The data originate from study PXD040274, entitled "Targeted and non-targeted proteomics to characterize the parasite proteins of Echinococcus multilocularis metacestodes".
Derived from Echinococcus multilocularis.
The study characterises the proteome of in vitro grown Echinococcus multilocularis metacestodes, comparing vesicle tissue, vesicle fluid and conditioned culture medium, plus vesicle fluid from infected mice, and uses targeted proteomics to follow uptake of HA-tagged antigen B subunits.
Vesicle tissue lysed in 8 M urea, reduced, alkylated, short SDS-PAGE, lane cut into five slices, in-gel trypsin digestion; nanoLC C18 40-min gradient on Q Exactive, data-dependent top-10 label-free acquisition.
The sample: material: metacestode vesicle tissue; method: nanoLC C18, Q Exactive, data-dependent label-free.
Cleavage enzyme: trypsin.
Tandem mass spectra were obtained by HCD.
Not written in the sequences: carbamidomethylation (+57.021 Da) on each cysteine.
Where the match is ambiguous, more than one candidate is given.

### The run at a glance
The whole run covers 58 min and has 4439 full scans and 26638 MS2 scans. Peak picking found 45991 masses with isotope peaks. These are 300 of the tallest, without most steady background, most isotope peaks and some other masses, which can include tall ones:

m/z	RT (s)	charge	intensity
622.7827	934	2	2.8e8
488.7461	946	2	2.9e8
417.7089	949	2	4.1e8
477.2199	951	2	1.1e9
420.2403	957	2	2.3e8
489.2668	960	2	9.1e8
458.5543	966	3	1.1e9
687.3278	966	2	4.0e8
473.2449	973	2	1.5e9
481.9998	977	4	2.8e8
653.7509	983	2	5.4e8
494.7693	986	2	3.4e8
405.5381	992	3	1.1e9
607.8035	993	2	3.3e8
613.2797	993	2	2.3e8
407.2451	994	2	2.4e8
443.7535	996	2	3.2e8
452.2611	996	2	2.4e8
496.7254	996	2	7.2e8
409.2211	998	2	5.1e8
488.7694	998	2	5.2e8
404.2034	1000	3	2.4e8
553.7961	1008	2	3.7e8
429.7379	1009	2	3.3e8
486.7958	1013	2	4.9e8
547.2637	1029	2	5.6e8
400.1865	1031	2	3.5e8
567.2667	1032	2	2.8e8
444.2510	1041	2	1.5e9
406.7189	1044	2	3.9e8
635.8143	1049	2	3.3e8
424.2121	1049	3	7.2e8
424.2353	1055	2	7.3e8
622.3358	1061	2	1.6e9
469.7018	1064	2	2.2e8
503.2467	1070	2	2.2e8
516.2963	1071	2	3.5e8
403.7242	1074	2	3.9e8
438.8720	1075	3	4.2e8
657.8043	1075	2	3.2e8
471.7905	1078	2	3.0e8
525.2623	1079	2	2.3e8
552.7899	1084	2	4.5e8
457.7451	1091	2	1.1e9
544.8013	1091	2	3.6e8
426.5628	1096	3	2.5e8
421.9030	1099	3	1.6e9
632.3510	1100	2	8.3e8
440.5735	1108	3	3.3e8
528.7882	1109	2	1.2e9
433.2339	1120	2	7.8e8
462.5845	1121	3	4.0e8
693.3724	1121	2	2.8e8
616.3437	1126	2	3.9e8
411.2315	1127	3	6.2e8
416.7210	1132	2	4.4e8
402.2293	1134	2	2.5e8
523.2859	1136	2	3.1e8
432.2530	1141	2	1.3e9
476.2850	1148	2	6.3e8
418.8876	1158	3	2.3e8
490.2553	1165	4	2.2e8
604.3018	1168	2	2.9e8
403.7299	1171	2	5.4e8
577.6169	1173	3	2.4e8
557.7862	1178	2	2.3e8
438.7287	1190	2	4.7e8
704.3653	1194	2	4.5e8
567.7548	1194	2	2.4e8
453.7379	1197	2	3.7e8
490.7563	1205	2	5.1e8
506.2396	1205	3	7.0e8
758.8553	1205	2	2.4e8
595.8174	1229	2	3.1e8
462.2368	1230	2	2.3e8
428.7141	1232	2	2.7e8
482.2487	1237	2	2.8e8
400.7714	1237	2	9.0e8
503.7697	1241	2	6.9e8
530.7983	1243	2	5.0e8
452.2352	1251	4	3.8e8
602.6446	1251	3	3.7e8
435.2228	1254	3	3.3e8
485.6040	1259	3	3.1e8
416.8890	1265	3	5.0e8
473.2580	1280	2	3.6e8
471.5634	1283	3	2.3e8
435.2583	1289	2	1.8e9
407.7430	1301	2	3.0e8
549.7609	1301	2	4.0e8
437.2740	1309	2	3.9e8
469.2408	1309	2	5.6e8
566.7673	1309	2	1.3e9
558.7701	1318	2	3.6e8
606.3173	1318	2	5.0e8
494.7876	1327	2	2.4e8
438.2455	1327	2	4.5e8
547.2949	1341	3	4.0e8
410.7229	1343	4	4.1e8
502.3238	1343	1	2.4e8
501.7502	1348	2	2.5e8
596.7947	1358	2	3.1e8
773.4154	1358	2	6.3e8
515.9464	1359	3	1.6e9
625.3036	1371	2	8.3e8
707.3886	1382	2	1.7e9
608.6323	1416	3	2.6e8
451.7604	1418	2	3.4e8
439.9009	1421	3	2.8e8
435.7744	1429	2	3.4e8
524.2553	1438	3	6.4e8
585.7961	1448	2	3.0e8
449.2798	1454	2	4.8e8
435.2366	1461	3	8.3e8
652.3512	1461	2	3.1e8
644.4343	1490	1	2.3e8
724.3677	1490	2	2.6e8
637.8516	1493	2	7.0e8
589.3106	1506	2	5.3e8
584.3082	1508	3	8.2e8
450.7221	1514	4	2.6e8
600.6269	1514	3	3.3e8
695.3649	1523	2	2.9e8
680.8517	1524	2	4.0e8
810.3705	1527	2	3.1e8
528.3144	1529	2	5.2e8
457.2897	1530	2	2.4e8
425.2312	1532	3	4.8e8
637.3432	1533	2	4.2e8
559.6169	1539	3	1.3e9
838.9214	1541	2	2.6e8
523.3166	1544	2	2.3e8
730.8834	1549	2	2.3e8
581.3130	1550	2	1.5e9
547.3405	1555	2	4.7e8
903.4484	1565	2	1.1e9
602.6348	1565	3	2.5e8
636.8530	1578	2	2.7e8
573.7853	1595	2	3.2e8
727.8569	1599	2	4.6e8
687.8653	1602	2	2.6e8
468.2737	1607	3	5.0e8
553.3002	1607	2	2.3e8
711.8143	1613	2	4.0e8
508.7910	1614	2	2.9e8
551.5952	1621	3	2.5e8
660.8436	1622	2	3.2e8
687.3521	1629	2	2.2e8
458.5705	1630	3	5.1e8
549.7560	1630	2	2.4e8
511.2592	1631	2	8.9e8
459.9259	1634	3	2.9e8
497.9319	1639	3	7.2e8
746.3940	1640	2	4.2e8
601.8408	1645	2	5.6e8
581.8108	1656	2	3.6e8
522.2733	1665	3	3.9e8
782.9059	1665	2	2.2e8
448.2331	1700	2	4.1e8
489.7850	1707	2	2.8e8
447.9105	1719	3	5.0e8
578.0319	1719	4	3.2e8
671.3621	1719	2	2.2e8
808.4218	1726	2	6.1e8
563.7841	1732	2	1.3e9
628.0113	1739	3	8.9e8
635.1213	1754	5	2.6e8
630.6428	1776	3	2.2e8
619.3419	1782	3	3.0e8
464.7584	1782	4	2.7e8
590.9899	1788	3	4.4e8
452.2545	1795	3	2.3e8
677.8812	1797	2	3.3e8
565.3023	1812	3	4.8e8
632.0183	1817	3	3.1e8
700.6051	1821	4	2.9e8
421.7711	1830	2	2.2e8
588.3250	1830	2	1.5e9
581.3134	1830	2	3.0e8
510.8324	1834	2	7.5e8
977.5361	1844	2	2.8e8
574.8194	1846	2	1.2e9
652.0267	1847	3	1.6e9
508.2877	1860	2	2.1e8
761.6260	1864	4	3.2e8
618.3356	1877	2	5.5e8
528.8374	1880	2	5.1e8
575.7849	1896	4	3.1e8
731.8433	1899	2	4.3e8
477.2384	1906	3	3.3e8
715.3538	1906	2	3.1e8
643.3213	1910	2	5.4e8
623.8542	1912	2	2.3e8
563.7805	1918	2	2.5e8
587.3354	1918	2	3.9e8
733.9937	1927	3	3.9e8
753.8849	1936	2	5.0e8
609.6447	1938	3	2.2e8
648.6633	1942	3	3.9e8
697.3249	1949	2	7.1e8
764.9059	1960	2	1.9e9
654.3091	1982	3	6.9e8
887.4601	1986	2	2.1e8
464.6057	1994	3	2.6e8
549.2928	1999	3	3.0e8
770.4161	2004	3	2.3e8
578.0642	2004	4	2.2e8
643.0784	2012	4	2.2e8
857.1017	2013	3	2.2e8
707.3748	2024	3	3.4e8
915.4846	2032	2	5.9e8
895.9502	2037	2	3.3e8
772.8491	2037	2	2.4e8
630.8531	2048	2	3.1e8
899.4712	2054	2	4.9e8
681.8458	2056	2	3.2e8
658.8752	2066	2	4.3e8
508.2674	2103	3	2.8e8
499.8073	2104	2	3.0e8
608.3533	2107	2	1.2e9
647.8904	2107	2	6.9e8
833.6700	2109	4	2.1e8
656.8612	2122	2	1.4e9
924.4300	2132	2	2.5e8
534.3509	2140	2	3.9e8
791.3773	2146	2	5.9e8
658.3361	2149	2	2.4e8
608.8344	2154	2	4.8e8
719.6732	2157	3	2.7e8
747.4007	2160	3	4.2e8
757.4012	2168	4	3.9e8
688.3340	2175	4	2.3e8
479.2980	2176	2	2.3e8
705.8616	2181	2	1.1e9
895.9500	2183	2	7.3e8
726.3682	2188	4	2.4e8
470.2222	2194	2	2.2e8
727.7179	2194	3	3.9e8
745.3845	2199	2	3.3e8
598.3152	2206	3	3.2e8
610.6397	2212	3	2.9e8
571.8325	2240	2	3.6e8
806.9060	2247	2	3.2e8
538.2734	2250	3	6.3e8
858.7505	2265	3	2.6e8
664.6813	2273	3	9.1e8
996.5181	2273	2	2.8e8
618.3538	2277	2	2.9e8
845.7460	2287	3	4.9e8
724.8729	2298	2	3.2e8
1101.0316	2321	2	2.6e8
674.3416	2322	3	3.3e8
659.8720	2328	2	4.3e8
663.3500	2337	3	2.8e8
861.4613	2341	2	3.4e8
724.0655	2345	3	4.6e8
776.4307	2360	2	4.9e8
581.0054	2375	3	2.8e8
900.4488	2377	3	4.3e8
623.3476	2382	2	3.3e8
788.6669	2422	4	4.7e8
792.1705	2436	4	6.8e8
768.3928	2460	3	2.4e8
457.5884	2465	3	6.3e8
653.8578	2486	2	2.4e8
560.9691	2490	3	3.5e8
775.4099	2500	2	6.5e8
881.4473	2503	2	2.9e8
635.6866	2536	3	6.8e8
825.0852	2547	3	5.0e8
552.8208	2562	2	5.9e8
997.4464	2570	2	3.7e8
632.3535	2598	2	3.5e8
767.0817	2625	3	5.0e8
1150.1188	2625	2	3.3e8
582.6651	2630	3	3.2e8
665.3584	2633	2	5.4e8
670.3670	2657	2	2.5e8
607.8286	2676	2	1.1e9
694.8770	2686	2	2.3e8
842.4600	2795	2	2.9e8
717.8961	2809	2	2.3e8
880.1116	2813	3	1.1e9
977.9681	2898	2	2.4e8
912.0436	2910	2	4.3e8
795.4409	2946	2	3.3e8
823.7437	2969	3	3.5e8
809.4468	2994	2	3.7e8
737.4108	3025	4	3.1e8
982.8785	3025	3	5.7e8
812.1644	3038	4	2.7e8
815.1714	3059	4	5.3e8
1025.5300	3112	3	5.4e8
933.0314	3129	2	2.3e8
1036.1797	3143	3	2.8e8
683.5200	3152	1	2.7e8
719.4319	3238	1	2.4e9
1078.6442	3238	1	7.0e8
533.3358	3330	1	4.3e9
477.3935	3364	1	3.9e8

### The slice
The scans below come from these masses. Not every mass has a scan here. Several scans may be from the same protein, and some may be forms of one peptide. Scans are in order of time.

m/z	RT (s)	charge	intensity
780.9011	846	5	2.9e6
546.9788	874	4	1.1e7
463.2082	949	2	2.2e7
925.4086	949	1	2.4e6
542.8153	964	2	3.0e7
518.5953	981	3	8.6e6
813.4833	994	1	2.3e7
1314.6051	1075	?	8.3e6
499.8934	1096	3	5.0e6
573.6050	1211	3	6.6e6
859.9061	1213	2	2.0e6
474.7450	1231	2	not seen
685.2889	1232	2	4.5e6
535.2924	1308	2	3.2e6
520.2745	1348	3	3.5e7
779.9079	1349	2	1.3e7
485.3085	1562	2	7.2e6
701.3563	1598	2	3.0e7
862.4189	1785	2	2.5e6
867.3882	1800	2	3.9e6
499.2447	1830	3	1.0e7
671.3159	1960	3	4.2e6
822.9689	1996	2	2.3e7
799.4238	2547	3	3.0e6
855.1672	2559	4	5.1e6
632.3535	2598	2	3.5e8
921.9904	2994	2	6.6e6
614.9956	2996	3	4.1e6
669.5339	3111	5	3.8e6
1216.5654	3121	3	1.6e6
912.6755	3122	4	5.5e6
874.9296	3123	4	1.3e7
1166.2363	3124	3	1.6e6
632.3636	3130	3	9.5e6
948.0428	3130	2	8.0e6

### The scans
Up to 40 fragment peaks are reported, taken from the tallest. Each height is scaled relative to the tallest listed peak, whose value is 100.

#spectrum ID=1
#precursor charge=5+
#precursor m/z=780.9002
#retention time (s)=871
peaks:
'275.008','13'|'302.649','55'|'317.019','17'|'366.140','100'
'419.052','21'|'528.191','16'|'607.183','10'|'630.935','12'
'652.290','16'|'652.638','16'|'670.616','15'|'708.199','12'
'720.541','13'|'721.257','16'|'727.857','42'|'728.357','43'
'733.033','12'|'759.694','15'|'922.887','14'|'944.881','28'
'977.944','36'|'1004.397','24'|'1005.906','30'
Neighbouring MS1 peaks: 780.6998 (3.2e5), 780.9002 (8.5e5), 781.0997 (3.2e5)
Peaks accounted for: nothing assigned
Best hit: no reliable match

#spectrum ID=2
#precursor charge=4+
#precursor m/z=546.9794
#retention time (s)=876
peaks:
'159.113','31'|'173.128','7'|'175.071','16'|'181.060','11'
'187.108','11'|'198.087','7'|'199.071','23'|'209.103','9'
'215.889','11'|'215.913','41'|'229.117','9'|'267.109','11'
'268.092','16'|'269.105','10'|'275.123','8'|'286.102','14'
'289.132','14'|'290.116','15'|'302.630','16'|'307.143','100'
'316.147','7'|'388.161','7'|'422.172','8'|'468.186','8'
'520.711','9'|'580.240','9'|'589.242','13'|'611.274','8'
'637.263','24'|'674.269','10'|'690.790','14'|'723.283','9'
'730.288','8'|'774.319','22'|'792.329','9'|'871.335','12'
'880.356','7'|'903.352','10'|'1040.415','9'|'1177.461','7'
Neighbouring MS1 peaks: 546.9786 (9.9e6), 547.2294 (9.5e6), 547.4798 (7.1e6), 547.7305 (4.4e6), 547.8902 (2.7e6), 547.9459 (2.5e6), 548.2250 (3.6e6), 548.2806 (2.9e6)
Peaks accounted for: 307.143 y2 +CK, 774.319 b7, 289.132 y2-18, 290.116 y2-17, 730.288 b13-18^2+
Best hit: TGWDEQGKAMDEEQCICK - 0.25; another sequence or form - 0.75

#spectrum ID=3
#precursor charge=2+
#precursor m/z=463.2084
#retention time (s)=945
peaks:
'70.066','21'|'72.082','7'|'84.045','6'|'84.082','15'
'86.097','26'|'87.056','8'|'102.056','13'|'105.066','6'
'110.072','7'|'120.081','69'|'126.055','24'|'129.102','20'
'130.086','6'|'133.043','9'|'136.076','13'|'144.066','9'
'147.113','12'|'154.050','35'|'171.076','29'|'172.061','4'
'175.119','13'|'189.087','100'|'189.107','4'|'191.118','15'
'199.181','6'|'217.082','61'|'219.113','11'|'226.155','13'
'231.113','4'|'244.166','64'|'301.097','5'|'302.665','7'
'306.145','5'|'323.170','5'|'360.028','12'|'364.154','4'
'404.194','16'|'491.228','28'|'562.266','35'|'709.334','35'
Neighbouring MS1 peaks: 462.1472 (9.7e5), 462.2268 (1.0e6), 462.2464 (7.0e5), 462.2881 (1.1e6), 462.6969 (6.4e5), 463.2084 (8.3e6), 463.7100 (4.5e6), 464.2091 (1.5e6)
Peaks accounted for: 147.113 y1 +K, 244.166 y2 +P, 404.194 y3 +C, 491.228 y4 +S, 562.266 y5 +A, 709.334 y6 +F, 217.082 b2 +SE, 364.154 b3 +F, 129.102 y1-18, 130.086 y1-17, 226.155 y2-18, 189.087 a2, 191.118 internal FA-28, 219.113 internal FA, 306.145 internal FAS, 70.066 imm P, 84.045 imm E-18, 84.082 imm K-17, 102.056 imm E, 120.081 imm F, 133.043 imm C(cam)
Best hit: SEFASCPK - 0.99

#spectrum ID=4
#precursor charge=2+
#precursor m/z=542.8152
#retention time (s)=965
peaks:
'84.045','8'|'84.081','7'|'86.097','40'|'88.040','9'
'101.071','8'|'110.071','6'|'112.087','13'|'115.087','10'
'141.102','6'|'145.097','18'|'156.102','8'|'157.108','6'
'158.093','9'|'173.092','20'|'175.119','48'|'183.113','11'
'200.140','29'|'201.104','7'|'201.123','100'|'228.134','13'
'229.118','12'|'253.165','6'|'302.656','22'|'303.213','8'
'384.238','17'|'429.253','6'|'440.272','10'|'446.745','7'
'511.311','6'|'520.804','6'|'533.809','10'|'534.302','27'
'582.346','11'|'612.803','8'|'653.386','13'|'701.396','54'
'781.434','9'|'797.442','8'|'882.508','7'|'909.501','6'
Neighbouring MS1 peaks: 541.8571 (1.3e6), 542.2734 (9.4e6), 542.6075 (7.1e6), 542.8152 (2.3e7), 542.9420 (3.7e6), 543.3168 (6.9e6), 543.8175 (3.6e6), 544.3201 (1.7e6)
Peaks accounted for: 175.119 y1 +R, 701.396 y7, 429.253 y8^2+ +R, 228.134 b2 +NL, 384.238 b3 +R, 157.108 y1-18, 158.093 y1-17, 200.140 a2, 533.809 prec-18^2+, 534.302 prec-17^2+, 86.097 imm L/I, 112.087 imm R-17
Best hit: NLRPAGSTLR - 0.90
Further peaks fit a co-eluting peptide: DITAADEQQAAAHKR/3 at m/z 542.27, with 229.118 b2, 303.213 y2, 440.272 y3, 511.311 y4, 582.346 y5, 653.386 y6, 909.501 y8

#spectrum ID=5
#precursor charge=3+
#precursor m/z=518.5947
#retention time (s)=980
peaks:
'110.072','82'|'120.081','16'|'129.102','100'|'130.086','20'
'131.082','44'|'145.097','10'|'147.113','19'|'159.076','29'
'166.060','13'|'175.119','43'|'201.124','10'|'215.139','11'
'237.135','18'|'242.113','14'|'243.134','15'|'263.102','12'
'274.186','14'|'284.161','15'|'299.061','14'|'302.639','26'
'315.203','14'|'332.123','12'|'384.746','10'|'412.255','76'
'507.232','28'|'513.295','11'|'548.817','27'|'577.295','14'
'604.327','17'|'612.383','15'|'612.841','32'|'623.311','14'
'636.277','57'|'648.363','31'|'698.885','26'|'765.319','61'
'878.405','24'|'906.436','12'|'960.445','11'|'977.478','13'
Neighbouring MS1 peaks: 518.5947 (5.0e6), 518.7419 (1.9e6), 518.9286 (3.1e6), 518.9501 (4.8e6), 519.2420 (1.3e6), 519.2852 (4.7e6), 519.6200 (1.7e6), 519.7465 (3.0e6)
Peaks accounted for: 147.113 y1 +K, 315.203 y3 +PA, 412.255 y4 +P, 906.436 y9, 977.478 y10 +A, 577.295 b5, 129.102 y1-18, 130.086 y1-17, 201.124 y2-17, 960.445 y10-17, 110.072 imm H, 120.081 imm F
Best hit: KFDSVAGNADHPPAK - 0.90

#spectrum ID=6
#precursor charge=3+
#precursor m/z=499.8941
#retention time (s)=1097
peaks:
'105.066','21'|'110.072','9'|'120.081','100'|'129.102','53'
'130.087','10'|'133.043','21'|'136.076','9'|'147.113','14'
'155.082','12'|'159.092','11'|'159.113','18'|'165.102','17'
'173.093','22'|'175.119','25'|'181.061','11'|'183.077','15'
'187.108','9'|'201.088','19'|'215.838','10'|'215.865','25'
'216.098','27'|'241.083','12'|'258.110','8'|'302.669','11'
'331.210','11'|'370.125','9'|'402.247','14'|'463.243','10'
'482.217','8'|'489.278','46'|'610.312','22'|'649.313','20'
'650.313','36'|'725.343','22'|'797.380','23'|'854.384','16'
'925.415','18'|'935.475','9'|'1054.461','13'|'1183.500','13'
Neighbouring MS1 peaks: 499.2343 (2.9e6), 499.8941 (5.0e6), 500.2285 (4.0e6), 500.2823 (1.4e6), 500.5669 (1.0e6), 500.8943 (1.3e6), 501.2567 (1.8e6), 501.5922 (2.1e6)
Peaks accounted for: 147.113 y1 +K, 463.243 y3 +CR, 610.312 y4 +F, 725.343 y5 +D, 854.384 y6 +E, 925.415 y7 +A, 1054.461 y8 +E, 1183.500 y9 +E, 187.108 b2 +VS, 129.102 y1-18, 130.087 y1-17, 159.113 a2, 120.081 imm F, 133.043 imm C(cam)
Best hit: VSQEEAEDFCRK - 0.99
Further peaks fit a co-eluting peptide: EAFCSAGVR/2 at m/z 498.73, with 175.119 y1, 201.088 b2, 331.210 y3, 402.247 y4, 489.278 y5, 649.313 y6

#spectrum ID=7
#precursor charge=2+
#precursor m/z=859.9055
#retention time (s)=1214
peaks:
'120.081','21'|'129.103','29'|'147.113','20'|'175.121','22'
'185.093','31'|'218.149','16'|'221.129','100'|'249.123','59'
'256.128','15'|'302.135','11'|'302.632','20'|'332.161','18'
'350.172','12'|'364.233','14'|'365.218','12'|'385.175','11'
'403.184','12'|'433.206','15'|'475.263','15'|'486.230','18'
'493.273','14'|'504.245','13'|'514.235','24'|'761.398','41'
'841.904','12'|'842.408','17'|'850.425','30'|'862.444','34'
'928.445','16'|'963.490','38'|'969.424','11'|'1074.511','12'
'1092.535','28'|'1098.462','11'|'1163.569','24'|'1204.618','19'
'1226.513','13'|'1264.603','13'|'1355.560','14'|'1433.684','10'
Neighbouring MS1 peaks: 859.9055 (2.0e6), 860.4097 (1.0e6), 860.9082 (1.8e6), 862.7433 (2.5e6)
Peaks accounted for: 175.121 y1 +R, 475.263 y4 +VSN, 969.424 y8, 1098.462 y9 +E, 1226.513 y10 +Q, 1355.560 y11 +E, 364.233 b3 +LLH, 493.273 b4 +E
Best hit: LLHEQESYEDVSNR - 0.90

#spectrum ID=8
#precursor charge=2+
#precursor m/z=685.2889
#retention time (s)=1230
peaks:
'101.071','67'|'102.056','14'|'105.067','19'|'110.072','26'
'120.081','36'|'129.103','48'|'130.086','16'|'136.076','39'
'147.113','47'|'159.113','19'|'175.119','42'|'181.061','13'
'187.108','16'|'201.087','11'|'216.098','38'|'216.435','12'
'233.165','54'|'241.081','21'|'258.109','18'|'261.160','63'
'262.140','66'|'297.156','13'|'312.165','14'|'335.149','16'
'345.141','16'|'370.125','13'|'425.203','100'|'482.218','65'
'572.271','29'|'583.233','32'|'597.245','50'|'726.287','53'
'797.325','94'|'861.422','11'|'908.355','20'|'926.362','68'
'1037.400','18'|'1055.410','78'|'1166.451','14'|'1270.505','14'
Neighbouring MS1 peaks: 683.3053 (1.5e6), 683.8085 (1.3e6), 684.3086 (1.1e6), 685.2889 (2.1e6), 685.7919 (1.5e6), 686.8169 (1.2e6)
Against scan 6, this peptide measures about 128.10 Da lighter. The peaks in common include scan 6's b2. Moved by the same mass: that scan's y3 to 335.149 (y2 here), y4 to 482.218 (y3 here), y5 to 597.245 (y4 here), y6 to 726.287 (y5 here), y7 to 797.325 (y6 here).
Peaks accounted for: 175.119 y1 +R, 335.149 y2 +C, 482.218 y3 +F, 597.245 y4 +D, 726.287 y5 +E, 797.325 y6 +A, 926.362 y7 +E, 1055.410 y8 +E, 1270.505 y10 +SQ, 187.108 b2 +VS, 908.355 y7-18, 1037.400 y8-18, 1166.451 y9-17, 583.233 y9-18^2+, 297.156 b3-18, 159.113 a2, 201.087 internal EA, 216.098 internal SQ, 258.109 internal QE, 345.141 internal SQE, 101.071 imm Q, 102.056 imm E, 120.081 imm F
Best hit: VSQEEAEDFCR - 0.99

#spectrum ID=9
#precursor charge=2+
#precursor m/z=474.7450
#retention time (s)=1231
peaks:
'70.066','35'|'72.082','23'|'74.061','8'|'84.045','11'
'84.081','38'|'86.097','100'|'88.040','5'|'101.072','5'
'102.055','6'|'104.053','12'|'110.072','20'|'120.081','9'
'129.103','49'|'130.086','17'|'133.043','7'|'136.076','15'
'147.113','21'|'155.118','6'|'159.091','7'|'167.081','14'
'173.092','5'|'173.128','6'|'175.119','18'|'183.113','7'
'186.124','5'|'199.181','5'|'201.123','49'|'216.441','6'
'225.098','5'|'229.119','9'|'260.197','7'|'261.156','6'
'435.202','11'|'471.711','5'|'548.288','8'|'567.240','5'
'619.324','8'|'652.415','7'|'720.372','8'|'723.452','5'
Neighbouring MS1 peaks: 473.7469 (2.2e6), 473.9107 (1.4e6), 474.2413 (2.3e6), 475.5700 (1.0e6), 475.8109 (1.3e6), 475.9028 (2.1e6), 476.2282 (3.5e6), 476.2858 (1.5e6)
Peaks accounted for: 147.113 y1 +K, 435.202 y3 +CQ, 548.288 y4 +I, 619.324 y5 +A, 720.372 y6 +T, 229.119 b2 +DL, 129.103 y1-18, 130.086 y1-17, 88.040 a1, 201.123 a2, 74.061 imm T, 84.045 imm Q-17, 84.081 imm K-17, 86.097 imm L/I, 101.072 imm Q, 133.043 imm C(cam)
Best hit: DLTAICQK - 0.99

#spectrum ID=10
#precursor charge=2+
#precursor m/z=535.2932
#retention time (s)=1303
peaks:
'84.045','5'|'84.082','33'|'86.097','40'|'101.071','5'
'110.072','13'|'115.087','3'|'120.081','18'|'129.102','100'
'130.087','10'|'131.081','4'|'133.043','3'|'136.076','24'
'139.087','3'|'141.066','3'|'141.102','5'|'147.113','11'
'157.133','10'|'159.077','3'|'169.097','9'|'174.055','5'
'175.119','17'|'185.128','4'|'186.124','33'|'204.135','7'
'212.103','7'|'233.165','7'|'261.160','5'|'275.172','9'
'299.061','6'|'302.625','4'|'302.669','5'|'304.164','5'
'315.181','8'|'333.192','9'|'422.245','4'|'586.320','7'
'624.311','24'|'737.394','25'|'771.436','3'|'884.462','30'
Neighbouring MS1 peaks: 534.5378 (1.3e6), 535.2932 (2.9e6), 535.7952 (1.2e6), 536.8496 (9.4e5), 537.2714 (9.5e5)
Peaks accounted for: 175.119 y1 +R, 624.311 y5, 737.394 y6 +L, 884.462 y7 +F, 186.124 b2 +GK, 333.192 b3 +F, 169.097 b2-17, 315.181 b3-18, 233.165 internal FL-28, 261.160 internal FL, 84.082 imm K-17, 86.097 imm L/I, 120.081 imm F
Best hit: GKFLSNTFR - 0.99

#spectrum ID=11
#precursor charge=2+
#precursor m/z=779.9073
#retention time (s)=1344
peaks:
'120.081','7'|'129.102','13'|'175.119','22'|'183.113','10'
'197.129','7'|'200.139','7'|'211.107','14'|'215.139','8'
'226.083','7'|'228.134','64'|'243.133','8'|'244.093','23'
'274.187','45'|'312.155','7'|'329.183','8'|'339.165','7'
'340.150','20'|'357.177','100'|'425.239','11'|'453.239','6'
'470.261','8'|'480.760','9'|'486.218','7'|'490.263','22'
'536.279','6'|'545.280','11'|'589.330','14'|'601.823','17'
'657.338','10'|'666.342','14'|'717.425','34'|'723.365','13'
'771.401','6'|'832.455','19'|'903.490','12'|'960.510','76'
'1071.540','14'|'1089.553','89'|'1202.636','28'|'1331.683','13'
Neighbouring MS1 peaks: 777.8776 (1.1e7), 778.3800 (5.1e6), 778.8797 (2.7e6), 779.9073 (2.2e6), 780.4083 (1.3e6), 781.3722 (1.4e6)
Peaks accounted for: 175.119 y1 +R, 274.187 y2 +V, 490.263 y4 +SE, 589.330 y5 +V, 717.425 y6 +K, 832.455 y7 +D, 903.490 y8 +A, 960.510 y9 +G, 480.760 y9^2+, 1089.553 y10 +E, 545.280 y10^2+, 1202.636 y11 +I, 601.823 y11^2+, 1331.683 y12 +E, 666.342 y12^2+, 723.365 y13^2+ +N, 228.134 b2 +LN, 357.177 b3 +E, 470.261 b4 +I, 1071.540 y10-18, 536.279 y10-18^2+, 657.338 y12-18^2+, 211.107 b2-17, 339.165 b3-18, 340.150 b3-17, 453.239 b4-17, 200.139 a2, 329.183 a3, 771.401 prec-17^2+, 215.139 internal EI-28, 226.083 internal NE-18, 243.133 internal EI, 244.093 internal NE, 486.218 internal NEIE
Best hit: LNEIEGADKVSEVR - 0.99

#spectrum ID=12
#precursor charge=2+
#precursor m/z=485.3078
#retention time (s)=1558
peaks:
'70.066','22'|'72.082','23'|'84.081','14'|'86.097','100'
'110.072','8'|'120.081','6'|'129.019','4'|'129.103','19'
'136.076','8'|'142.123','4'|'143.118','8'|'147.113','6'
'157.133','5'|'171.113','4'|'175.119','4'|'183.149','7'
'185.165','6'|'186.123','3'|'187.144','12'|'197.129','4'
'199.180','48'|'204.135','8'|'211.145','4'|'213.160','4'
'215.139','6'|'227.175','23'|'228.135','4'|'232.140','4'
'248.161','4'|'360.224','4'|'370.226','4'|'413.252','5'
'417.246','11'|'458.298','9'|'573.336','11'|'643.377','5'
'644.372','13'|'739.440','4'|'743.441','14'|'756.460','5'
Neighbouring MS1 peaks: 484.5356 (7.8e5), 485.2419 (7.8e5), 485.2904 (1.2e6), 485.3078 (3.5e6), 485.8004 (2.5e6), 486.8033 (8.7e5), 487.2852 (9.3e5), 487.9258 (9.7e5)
Peaks accounted for: 147.113 y1 +K, 204.135 y2 +G, 360.224 y4 +GV, 417.246 y5 +G, 573.336 y7 +GV, 644.372 y8 +A, 743.441 y9 +V, 227.175 b2 +LI, 129.103 y1-18, 186.123 y2-18, 199.180 a2, 143.118 internal VA-28, 171.113 internal VA, 185.165 internal IV-28, 213.160 internal IV, 228.135 internal VAG, 72.082 imm V, 84.081 imm K-17, 86.097 imm L/I
Best hit: LIVAGVGGVGK - 0.99

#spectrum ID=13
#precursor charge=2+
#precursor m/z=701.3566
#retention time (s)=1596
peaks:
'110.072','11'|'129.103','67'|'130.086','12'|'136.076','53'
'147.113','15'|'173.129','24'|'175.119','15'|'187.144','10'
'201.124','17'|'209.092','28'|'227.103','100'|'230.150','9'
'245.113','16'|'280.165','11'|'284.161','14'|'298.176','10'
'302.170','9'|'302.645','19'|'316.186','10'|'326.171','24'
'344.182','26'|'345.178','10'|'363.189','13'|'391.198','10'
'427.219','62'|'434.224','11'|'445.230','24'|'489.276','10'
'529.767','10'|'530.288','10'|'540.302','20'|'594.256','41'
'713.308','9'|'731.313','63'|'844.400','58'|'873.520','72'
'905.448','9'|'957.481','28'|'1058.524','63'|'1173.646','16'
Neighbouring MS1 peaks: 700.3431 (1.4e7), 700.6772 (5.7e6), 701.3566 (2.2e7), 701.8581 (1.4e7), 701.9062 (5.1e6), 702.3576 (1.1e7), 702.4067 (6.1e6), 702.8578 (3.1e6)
Peaks accounted for: 147.113 y1 +K, 363.189 y3 +SE, 434.224 y4 +A, 594.256 y5 +C, 731.313 y6 +H, 844.400 y7 +I, 957.481 y8 +I, 1058.524 y9 +T, 529.767 y9^2+, 245.113 b2 +(ac)-TT, 344.182 b3 +V, 445.230 b4 +T, 129.103 y1-18, 130.086 y1-17, 345.178 y3-18, 713.308 y6-18, 227.103 b2-18, 326.171 b3-18, 427.219 b4-18, 540.302 b5-18, 316.186 a3, 173.129 internal TV-28, 201.124 internal TV, 284.161 internal TVT-18, 302.170 internal TVT, 110.072 imm H
Best hit: (ac)-TTVTIIHCASEK - 0.99

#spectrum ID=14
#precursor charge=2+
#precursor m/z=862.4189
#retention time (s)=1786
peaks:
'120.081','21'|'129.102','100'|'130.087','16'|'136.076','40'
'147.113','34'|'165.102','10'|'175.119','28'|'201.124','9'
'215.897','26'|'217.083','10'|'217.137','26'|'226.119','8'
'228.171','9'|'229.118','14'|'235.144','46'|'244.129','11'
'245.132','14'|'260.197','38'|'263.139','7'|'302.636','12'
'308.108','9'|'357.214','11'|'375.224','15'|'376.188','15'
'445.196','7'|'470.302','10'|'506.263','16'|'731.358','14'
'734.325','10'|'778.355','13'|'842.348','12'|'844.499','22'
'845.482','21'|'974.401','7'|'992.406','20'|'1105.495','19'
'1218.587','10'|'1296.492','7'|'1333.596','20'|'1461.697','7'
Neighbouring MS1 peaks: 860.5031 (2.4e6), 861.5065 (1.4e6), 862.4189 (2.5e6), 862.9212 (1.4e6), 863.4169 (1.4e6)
Peaks accounted for: 147.113 y1 +K, 260.197 y2 +L, 375.224 y3 +D, 734.325 y6 +DED, 992.406 y8 +EE, 1105.495 y9 +L, 1218.587 y10 +L, 1333.596 y11 +D, 1461.697 y12 +K, 731.358 y12^2+, 263.139 b2 +YV, 506.263 b4 +KD, 129.102 y1-18, 130.087 y1-17, 357.214 y3-18, 974.401 y8-18, 245.132 b2-18, 235.144 a2, 201.124 internal DL-28, 228.171 internal VK, 229.118 internal DL, 244.129 internal KD, 136.076 imm Y
Best hit: YVKDLLEEDEDDLK - 0.99

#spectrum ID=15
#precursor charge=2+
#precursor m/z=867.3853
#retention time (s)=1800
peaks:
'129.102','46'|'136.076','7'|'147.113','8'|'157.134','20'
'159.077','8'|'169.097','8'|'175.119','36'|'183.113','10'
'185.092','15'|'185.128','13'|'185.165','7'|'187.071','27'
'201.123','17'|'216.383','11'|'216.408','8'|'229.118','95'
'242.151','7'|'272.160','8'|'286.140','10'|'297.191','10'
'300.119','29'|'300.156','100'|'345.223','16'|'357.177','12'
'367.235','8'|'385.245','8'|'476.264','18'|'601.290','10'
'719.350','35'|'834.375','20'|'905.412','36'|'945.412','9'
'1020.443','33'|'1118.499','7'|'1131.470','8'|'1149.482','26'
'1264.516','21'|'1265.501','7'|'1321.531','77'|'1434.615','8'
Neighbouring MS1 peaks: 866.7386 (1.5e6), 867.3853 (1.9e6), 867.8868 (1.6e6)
Peaks accounted for: 175.119 y1 +R, 345.223 y3 +GI, 476.264 y4 +M, 719.350 y6 +NE, 834.375 y7 +D, 905.412 y8 +A, 1020.443 y9 +D, 1149.482 y10 +E, 1264.516 y11 +D, 1321.531 y12 +G, 1434.615 y13 +L, 229.118 b2 +LD, 300.156 b3 +A, 1131.470 y10-18, 201.123 a2, 272.160 a3, 157.134 internal AL-28, 159.077 internal DA-28, 185.128 internal AL, 187.071 internal DA, 242.151 internal ALG, 286.140 internal LGD, 357.177 internal DALG
Best hit: LDALGDEDADNEMGIR - 0.99

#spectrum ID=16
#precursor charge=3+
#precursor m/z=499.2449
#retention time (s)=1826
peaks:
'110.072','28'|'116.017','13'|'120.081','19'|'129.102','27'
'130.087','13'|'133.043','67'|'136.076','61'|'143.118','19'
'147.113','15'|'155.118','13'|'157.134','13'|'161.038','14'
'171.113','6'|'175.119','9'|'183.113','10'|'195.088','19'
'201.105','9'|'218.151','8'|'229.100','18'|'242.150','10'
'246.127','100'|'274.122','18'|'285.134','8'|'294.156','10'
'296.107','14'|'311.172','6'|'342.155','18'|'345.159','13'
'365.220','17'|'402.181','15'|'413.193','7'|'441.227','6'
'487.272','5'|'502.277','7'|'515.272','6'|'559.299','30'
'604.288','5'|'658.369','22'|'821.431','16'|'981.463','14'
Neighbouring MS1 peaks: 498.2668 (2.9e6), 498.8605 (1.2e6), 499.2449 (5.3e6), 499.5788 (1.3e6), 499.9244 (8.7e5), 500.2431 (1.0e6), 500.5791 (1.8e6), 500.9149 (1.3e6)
Peaks accounted for: 147.113 y1 +K, 218.151 y2 +A, 365.220 y3 +F, 183.113 y3^2+, 502.277 y4 +H, 559.299 y5 +G, 658.369 y6 +V, 821.431 y7 +Y, 981.463 y8 +C, 274.122 b2 +CL, 345.159 b3 +A, 402.181 b4 +G, 129.102 y1-18, 130.087 y1-17, 133.043 a1, 246.127 a2, 143.118 internal GI-28, 171.113 internal GI, 195.088 internal GH, 242.150 internal LAG, 285.134 internal HF, 294.156 internal VGH, 342.155 internal GHF, 413.193 internal GHFA, 441.227 internal VGHF, 110.072 imm H, 120.081 imm F, 136.076 imm Y
Best hit: CLAGICYVGHFAK - 0.99

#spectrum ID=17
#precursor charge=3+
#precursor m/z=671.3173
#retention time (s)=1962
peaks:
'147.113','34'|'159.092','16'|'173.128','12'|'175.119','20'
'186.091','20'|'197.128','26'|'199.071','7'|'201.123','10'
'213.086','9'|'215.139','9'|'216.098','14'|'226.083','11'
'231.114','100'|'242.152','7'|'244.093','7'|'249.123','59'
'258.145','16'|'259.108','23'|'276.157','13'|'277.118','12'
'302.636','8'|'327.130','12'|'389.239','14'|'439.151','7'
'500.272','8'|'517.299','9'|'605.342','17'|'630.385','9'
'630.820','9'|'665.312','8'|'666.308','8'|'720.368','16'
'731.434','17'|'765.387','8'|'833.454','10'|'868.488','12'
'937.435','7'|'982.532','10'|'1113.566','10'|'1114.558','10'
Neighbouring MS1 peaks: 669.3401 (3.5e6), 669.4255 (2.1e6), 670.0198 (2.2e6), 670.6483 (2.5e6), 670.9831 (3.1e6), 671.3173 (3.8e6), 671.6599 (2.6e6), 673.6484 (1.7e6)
Peaks accounted for: 147.113 y1 +K, 276.157 y2 +E, 389.239 y3 +L, 517.299 y4 +Q, 630.385 y5 +I, 731.434 y6 +T, 868.488 y7 +H, 982.532 y8 +N, 1113.566 y9 +M, 630.820 y10^2+ +F, 277.118 b2 +EF, 258.145 y2-18, 500.272 y4-17, 259.108 b2-18, 249.123 a2, 197.128 internal TI-18, 215.139 internal TI, 216.098 internal NT, 226.083 internal EN-18, 242.152 internal IQ, 244.093 internal EN
Best hit: EFENTEFMNHTIQLEK picked at isotope +2 - 0.99

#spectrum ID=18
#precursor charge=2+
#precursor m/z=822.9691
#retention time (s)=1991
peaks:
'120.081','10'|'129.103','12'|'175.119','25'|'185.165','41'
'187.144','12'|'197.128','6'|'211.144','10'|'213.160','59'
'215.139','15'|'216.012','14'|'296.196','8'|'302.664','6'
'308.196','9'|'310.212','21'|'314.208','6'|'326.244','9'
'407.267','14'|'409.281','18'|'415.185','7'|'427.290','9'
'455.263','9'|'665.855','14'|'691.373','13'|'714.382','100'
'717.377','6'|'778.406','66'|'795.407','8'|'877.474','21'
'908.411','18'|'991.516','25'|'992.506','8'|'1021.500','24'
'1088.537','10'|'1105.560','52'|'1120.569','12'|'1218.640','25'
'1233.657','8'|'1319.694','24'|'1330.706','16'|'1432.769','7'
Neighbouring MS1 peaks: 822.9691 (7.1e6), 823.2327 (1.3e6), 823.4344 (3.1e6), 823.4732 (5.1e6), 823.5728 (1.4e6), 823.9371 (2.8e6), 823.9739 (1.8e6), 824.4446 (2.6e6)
Peaks accounted for: 175.119 y1 +R, 691.373 y6, 778.406 y7 +S, 877.474 y8 +V, 991.516 y9 +N, 1105.560 y10 +N, 1218.640 y11 +L, 1319.694 y12 +T, 1432.769 y13 +L, 213.160 b2 +VL, 326.244 b3 +L, 427.290 b4 +T, 1088.537 y10-17, 409.281 b4-18, 185.165 a2, 187.144 internal LT-28, 197.128 internal LT-18, 215.139 internal LT
Best hit: VLLTLNNVSSNTTIR - 0.99
Further peaks fit a co-eluting peptide: FAPPLVISEEEMKR/2 at m/z 823.44, with 908.411 y7, 1021.500 y8, 1120.569 y9, 1233.657 y10, 1330.706 y11

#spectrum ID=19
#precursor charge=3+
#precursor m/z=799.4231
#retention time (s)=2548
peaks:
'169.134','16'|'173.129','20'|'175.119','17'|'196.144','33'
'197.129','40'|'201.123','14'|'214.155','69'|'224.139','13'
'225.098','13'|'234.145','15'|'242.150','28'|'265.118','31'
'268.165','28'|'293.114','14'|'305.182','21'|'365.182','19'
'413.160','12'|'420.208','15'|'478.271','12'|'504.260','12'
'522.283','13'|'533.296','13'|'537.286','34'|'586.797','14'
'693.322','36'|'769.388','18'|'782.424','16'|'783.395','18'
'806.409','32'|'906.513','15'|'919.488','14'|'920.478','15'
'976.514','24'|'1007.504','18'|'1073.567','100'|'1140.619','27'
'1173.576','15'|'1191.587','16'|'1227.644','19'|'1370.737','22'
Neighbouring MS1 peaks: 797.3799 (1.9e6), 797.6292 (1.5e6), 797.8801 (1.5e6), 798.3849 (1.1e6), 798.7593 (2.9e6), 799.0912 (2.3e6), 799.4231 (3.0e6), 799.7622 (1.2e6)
Peaks accounted for: 234.145 y2 +SK, 305.182 y3 +A, 420.208 y4 +D, 533.296 y5 +L, 693.322 y6 +C, 806.409 y7 +L, 919.488 y8 +I, 976.514 y9 +G, 1073.567 y10 +P, 537.286 y10^2+, 1370.737 y13 +PSI, 242.150 b2 +QI, 224.139 b2-18, 782.424 b8-18, 1007.504 b10-17, 1191.587 b12-17, 214.155 a2, 173.129 internal SL-28, 201.123 internal SL, 225.098 internal HS, 268.165 internal IPG, 413.160 internal GMHS
Best hit: QIASLVGMHSPSIPGILCLDASK picked at isotope +2 - 0.99

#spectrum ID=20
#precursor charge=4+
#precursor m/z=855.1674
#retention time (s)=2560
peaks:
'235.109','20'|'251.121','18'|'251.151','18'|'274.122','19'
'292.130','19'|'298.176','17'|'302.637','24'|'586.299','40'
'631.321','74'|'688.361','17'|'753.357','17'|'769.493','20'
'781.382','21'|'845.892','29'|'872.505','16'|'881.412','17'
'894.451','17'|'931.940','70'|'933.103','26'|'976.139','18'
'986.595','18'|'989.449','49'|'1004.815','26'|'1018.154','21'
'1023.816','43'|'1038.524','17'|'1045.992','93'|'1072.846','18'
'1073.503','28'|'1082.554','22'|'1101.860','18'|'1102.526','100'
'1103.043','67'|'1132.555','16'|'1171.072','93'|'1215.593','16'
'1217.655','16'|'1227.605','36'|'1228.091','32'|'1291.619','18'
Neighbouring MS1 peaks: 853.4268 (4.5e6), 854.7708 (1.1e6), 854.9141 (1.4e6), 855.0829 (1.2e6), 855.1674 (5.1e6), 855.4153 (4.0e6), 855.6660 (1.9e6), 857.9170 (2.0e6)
Peaks accounted for: 586.299 y4, 631.321 y10^2+, 753.357 y12^2+ +ED, 845.892 y14^2+ +GQ, 881.412 y15^2+ +A, 931.940 y16^2+ +T, 989.449 y17^2+ +D, 1045.992 y18^2+ +L, 1102.526 y19^2+ +I, 1171.072 y20^2+ +H, 1227.605 y21^2+ +L, 1291.619 y22^2+ +Q, 894.451 y23^3+ +V, 1004.815 y26^3+ +SED, 1023.816 y27^3+ +G, 1072.846 y28^3+ +F, 1101.860 y29^3+ +S, 235.109 internal SF, 251.151 internal LH, 292.130 internal SFG
Best hit: ISFGSEDVQLHILDTAGQEDYAGIRDTFYR picked at isotope +1 - 0.99

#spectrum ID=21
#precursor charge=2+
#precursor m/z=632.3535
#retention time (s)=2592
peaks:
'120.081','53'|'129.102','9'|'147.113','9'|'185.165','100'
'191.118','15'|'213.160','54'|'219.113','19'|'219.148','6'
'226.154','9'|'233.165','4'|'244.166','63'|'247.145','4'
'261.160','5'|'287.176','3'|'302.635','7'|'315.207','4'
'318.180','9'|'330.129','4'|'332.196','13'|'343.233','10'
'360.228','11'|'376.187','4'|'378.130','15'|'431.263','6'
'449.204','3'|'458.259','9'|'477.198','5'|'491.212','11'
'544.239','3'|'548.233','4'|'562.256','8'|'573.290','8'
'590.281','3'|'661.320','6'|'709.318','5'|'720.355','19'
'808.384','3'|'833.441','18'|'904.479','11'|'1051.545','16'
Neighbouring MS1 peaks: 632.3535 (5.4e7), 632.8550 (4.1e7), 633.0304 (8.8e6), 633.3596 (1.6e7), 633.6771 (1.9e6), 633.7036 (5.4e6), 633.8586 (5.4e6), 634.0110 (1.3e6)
Peaks accounted for: 147.113 y1 +K, 431.263 y4 +QVG, 1051.545 y9, 213.160 b2 +LV, 833.441 b7, 129.102 y1-18, 185.165 a2
Best hit: LVYNELTQVGK - 0.80; another sequence or form - 0.20

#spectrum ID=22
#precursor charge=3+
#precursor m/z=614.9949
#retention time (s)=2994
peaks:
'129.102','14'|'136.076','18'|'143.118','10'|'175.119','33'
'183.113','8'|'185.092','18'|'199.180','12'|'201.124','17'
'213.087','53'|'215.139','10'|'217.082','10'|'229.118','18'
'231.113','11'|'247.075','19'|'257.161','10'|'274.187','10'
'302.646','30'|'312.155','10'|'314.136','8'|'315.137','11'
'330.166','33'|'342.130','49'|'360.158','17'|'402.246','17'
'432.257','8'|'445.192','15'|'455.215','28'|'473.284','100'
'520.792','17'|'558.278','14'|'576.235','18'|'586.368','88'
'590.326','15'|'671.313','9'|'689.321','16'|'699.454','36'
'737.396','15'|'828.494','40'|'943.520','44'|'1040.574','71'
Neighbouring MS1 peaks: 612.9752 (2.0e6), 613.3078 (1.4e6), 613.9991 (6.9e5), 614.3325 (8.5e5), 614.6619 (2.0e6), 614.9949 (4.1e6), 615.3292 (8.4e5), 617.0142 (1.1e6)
Peaks accounted for: 175.119 y1 +R, 274.187 y2 +V, 402.246 y3 +Q, 473.284 y4 +A, 586.368 y5 +I, 699.454 y6 +L, 828.494 y7 +E, 943.520 y8 +D, 1040.574 y9 +P, 520.792 y9^2+, 247.075 b2 +MD, 360.158 b3 +L, 576.235 b5 +TD, 689.321 b6 +L, 257.161 y2-17, 671.313 b6-18, 185.092 internal PD-28, 201.124 internal DL-28, 213.087 internal PD, 215.139 internal LT, 217.082 internal TD, 229.118 internal DL, 312.155 internal DLT-18, 330.166 internal DLT, 342.130 internal PDE, 445.192 internal DLTD, 455.215 internal IPDE
Best hit: MDLTDLIPDELIAQVR picked at isotope +1 - 0.99

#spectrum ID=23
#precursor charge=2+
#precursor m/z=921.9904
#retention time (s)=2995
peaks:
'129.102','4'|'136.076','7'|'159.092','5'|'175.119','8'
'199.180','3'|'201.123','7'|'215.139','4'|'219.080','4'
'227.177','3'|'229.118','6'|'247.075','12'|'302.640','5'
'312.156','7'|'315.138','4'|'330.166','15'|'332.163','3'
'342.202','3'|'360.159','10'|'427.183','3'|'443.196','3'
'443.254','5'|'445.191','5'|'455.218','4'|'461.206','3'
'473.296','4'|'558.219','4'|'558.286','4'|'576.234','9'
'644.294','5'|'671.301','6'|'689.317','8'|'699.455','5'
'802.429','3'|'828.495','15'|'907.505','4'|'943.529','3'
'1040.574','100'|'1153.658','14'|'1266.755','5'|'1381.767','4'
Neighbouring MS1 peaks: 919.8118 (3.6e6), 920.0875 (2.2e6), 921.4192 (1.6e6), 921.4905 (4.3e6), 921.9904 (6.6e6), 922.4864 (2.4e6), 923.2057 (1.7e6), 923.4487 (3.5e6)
Peaks accounted for: 175.119 y1 +R, 699.455 y6, 828.495 y7 +E, 943.529 y8 +D, 1040.574 y9 +P, 1153.658 y10 +I, 1381.767 y12 +DL, 247.075 b2 +MD, 360.159 b3 +L, 461.206 b4 +T, 576.234 b5 +D, 689.317 b6 +L, 443.196 b4-18, 558.219 b5-18, 671.301 b6-18, 219.080 a2, 332.163 a3, 199.180 internal LI-28, 201.123 internal DL-28, 215.139 internal LT, 227.177 internal LI, 229.118 internal DL, 312.156 internal DLT-18, 330.166 internal DLT, 342.202 internal DLI, 443.254 internal LTDL, 445.191 internal DLTD, 455.218 internal IPDE
Best hit: MDLTDLIPDELIAQVR picked at isotope +1 - 0.99

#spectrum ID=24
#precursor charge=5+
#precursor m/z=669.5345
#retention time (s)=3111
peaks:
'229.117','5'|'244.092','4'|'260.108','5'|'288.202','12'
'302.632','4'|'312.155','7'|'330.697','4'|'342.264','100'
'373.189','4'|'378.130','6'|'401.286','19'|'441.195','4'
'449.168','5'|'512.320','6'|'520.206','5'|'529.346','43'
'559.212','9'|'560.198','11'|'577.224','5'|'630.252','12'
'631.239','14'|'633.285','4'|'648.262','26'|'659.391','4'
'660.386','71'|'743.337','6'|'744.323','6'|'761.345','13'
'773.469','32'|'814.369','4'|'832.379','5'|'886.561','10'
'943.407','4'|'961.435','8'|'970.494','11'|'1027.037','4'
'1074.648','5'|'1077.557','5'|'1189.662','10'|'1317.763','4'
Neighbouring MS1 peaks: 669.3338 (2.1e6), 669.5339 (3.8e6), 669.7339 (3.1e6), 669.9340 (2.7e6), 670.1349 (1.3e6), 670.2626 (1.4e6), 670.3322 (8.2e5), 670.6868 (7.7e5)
Peaks accounted for: nothing assigned
Best hit: no confident match

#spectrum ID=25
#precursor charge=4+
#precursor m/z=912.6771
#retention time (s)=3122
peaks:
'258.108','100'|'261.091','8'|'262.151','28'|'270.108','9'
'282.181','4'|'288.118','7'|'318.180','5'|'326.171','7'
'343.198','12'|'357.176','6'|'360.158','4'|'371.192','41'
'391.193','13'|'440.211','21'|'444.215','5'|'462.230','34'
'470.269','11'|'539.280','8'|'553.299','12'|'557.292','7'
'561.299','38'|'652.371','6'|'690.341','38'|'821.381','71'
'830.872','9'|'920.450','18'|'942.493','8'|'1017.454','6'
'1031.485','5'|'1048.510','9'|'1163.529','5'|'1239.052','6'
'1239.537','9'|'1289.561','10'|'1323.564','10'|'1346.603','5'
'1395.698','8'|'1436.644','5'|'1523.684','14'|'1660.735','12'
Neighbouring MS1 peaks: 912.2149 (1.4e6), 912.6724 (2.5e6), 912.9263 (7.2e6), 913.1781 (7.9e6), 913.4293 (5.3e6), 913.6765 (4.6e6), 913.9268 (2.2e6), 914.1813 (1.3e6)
Peaks accounted for: 262.151 y2 +SR, 391.193 y3 +E, 462.230 y4 +A, 561.299 y5 +V, 690.341 y6 +E, 821.381 y7 +M, 920.450 y8 +V, 1048.510 y9 +Q, 1163.529 y10 +D, 1323.564 y11 +C, 1436.644 y12 +L, 1523.684 y13 +S, 1660.735 y14 +H, 830.872 y14^2+, 1017.454 y17^2+ +EMI, 1289.561 y22^2+, 258.108 b3 +DAA, 371.192 b4 +I, 557.292 b6 +VS, 444.215 y4-18, 1031.485 y9-17, 539.280 b6-18, 652.371 b7-18, 343.198 a4, 261.091 internal EM, 270.108 internal GTE-18, 288.118 internal GTE, 360.158 internal VEM
Best hit: DAAIVSLGTELTNDDVEMIHSLCDQVMEVAESR - 0.99

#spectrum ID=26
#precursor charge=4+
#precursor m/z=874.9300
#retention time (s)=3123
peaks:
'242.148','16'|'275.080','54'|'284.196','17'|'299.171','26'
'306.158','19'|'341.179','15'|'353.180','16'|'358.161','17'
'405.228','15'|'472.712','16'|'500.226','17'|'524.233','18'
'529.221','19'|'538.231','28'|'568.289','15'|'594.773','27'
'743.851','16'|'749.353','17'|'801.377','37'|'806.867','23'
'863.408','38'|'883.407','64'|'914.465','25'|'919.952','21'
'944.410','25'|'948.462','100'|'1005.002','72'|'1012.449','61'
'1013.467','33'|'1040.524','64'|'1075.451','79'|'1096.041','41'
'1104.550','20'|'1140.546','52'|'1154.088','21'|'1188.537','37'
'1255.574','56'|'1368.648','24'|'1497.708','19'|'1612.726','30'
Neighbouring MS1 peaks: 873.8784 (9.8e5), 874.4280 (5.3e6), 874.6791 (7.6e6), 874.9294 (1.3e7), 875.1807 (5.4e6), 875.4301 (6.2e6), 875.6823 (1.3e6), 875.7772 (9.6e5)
Peaks accounted for: 306.158 y2 +MR, 405.228 y3 +V, 568.289 y4 +Y, 883.407 y7 +SNN, 1012.449 y8 +E, 1140.546 y9 +K, 1255.574 y10 +D, 1368.648 y11 +L, 1497.708 y12 +E, 749.353 y12^2+, 1612.726 y13 +D, 806.867 y13^2+, 863.408 y14^2+ +L, 919.952 y15^2+ +L, 948.462 y16^2+ +G, 1005.002 y17^2+ +I, 1040.524 y18^2+ +A, 1104.550 y19^2+ +Q, 1154.088 y20^2+ +V, 275.080 b2 +CN, 944.410 b8, 472.712 b8^2+, 1075.451 b9 +M, 538.231 b9^2+, 1188.537 b10 +I, 594.773 b10^2+, 743.851 b13^2+ +VQA, 1096.041 y19-17^2+, 529.221 b9-18^2+, 242.148 internal AIG, 284.196 internal IGL, 299.171 internal VQA, 341.179 internal PDK, 358.161 internal LDE
Best hit: CNPDKIDTMIVQAIGLLDELDKESNNYVMR picked at isotope +2 - 0.99

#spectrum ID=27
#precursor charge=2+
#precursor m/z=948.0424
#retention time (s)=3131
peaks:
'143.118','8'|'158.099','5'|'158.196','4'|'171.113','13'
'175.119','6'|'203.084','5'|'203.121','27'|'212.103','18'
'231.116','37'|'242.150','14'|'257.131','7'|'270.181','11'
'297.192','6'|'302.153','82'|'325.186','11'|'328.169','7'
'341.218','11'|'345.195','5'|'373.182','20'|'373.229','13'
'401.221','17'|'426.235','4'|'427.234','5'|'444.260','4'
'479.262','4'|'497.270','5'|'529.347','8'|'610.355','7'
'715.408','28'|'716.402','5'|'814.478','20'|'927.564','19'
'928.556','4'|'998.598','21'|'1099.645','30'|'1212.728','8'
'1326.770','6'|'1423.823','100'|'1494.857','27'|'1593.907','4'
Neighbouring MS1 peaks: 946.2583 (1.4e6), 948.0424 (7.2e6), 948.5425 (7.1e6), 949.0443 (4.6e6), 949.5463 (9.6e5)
Peaks accounted for: 175.119 y1 +R, 529.347 y5, 715.408 y7 +GE, 814.478 y8 +V, 927.564 y9 +L, 998.598 y10 +A, 1099.645 y11 +T, 1212.728 y12 +L, 1326.770 y13 +N, 1423.823 y14 +P, 1494.857 y15 +A, 231.116 b2 +MV, 302.153 b3 +A, 401.221 b4 +V, 203.121 a2, 373.229 a4, 143.118 internal VA-28, 171.113 internal VA, 212.103 internal PN, 242.150 internal AVA, 270.181 internal VAV, 325.186 internal PNL, 341.218 internal VAVA, 426.235 internal PNLT, 497.270 internal PNLTA, 610.355 internal PNLTAL
Best hit: MVAVAPNLTALVGEILGAR - 0.99

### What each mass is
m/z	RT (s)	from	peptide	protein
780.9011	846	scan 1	not assigned	-
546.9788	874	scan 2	TGWDEQGKAMDEEQCICK (only a guess)	-
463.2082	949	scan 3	SEFASCPK	Synaptic glycoprotein sc2 (A0A068YFZ0)
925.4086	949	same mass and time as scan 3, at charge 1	SEFASCPK	Synaptic glycoprotein sc2 (A0A068YFZ0)
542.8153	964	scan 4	NLRPAGSTLR	Synaptic glycoprotein sc2 (A0A068YFZ0)
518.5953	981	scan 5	KFDSVAGNADHPPAK	Nucleolar protein 58 (A0A068YGH8)
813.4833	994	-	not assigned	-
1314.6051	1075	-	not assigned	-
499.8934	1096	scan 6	VSQEEAEDFCRK	ral
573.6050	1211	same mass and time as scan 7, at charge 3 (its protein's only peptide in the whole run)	LLHEQESYEDVSNR	Small ribosomal subunit protein uS5m (A0A068Y2V0) (rests on one peptide)
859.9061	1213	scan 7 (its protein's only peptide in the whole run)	LLHEQESYEDVSNR	Small ribosomal subunit protein uS5m (A0A068Y2V0) (rests on one peptide)
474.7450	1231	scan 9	DLTAICQK	EmAgB8/4
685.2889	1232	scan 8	VSQEEAEDFCR	ral
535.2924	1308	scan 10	GKFLSNTFR	Synaptic glycoprotein sc2 (A0A068YFZ0)
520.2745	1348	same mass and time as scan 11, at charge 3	LNEIEGADKVSEVR	Synaptic glycoprotein sc2 (A0A068YFZ0)
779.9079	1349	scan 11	LNEIEGADKVSEVR	Synaptic glycoprotein sc2 (A0A068YFZ0)
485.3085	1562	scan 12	LIVAGVGGVGK	ral
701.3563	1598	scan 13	(ac)-TTVTIIHCASEK	Synaptic glycoprotein sc2 (A0A068YFZ0)
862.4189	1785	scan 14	YVKDLLEEDEDDLK	EmAgB8/4
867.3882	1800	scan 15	LDALGDEDADNEMGIR	Nucleolar protein 58 (A0A068YGH8)
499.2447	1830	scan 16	CLAGICYVGHFAK	Synaptic glycoprotein sc2 (A0A068YFZ0)
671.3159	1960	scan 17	EFENTEFMNHTIQLEK picked at isotope +2	Nucleolar protein 58 (A0A068YGH8)
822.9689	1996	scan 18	VLLTLNNVSSNTTIR	Synaptic glycoprotein sc2 (A0A068YFZ0)
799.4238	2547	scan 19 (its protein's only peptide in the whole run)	QIASLVGMHSPSIPGILCLDASK picked at isotope +2	Pre-mRNA-processing factor 19 (A0A087VYX4) (rests on one peptide)
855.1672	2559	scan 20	ISFGSEDVQLHILDTAGQEDYAGIRDTFYR picked at isotope +1	ral
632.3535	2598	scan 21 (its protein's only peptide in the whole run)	LVYNELTQVGK (uncertain)	long-chain-fatty-acid--CoA ligase (A0A068Y8I0), if the peptide is right (rests on one peptide)
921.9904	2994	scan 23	MDLTDLIPDELIAQVR picked at isotope +1	Nucleolar protein 58 (A0A068YGH8)
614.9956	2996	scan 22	MDLTDLIPDELIAQVR picked at isotope +1	Nucleolar protein 58 (A0A068YGH8)
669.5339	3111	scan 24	not assigned	-
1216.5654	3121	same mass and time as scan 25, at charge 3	DAAIVSLGTELTNDDVEMIHSLCDQVMEVAESR	Nucleolar protein 58 (A0A068YGH8)
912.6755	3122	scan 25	DAAIVSLGTELTNDDVEMIHSLCDQVMEVAESR	Nucleolar protein 58 (A0A068YGH8)
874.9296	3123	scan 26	CNPDKIDTMIVQAIGLLDELDKESNNYVMR picked at isotope +2	Nucleolar protein 58 (A0A068YGH8)
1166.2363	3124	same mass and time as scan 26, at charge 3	CNPDKIDTMIVQAIGLLDELDKESNNYVMR picked at isotope +2	Nucleolar protein 58 (A0A068YGH8)
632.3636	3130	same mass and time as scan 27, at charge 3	MVAVAPNLTALVGEILGAR	Nucleolar protein 58 (A0A068YGH8)
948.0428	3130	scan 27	MVAVAPNLTALVGEILGAR	Nucleolar protein 58 (A0A068YGH8)

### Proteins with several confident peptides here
- Scans 3, 4, 10, 11, 13, 16 and 18: 7 peptides of Synaptic glycoprotein sc2 (EmuJ_001150000, A0A068YFZ0). These scans cover residues 2-28, 54-76, 130-142, 219-228 and 294-301 of its 311 residues.
- Scans 5, 15, 17, 22, 23, 25, 26 and 27: 7 peptides of Nucleolar protein 58 (EmuJ_000897200, A0A068YGH8). These scans cover residues 31-46, 155-184, 222-270, 281-299, 374-389 and 415-429 of its 439 residues.
- Scans 6, 8, 12 and 20: 4 peptides of Ral protein (ral, Q70J55). These scans cover residues 13-23, 51-80 and 133-144 of its 200 residues.
- Scans 9 and 14: 2 peptides of Antigen B (EmAgB8/4, Q5FAR6). These scans cover residues 57-64 and 76-89 of its 89 residues.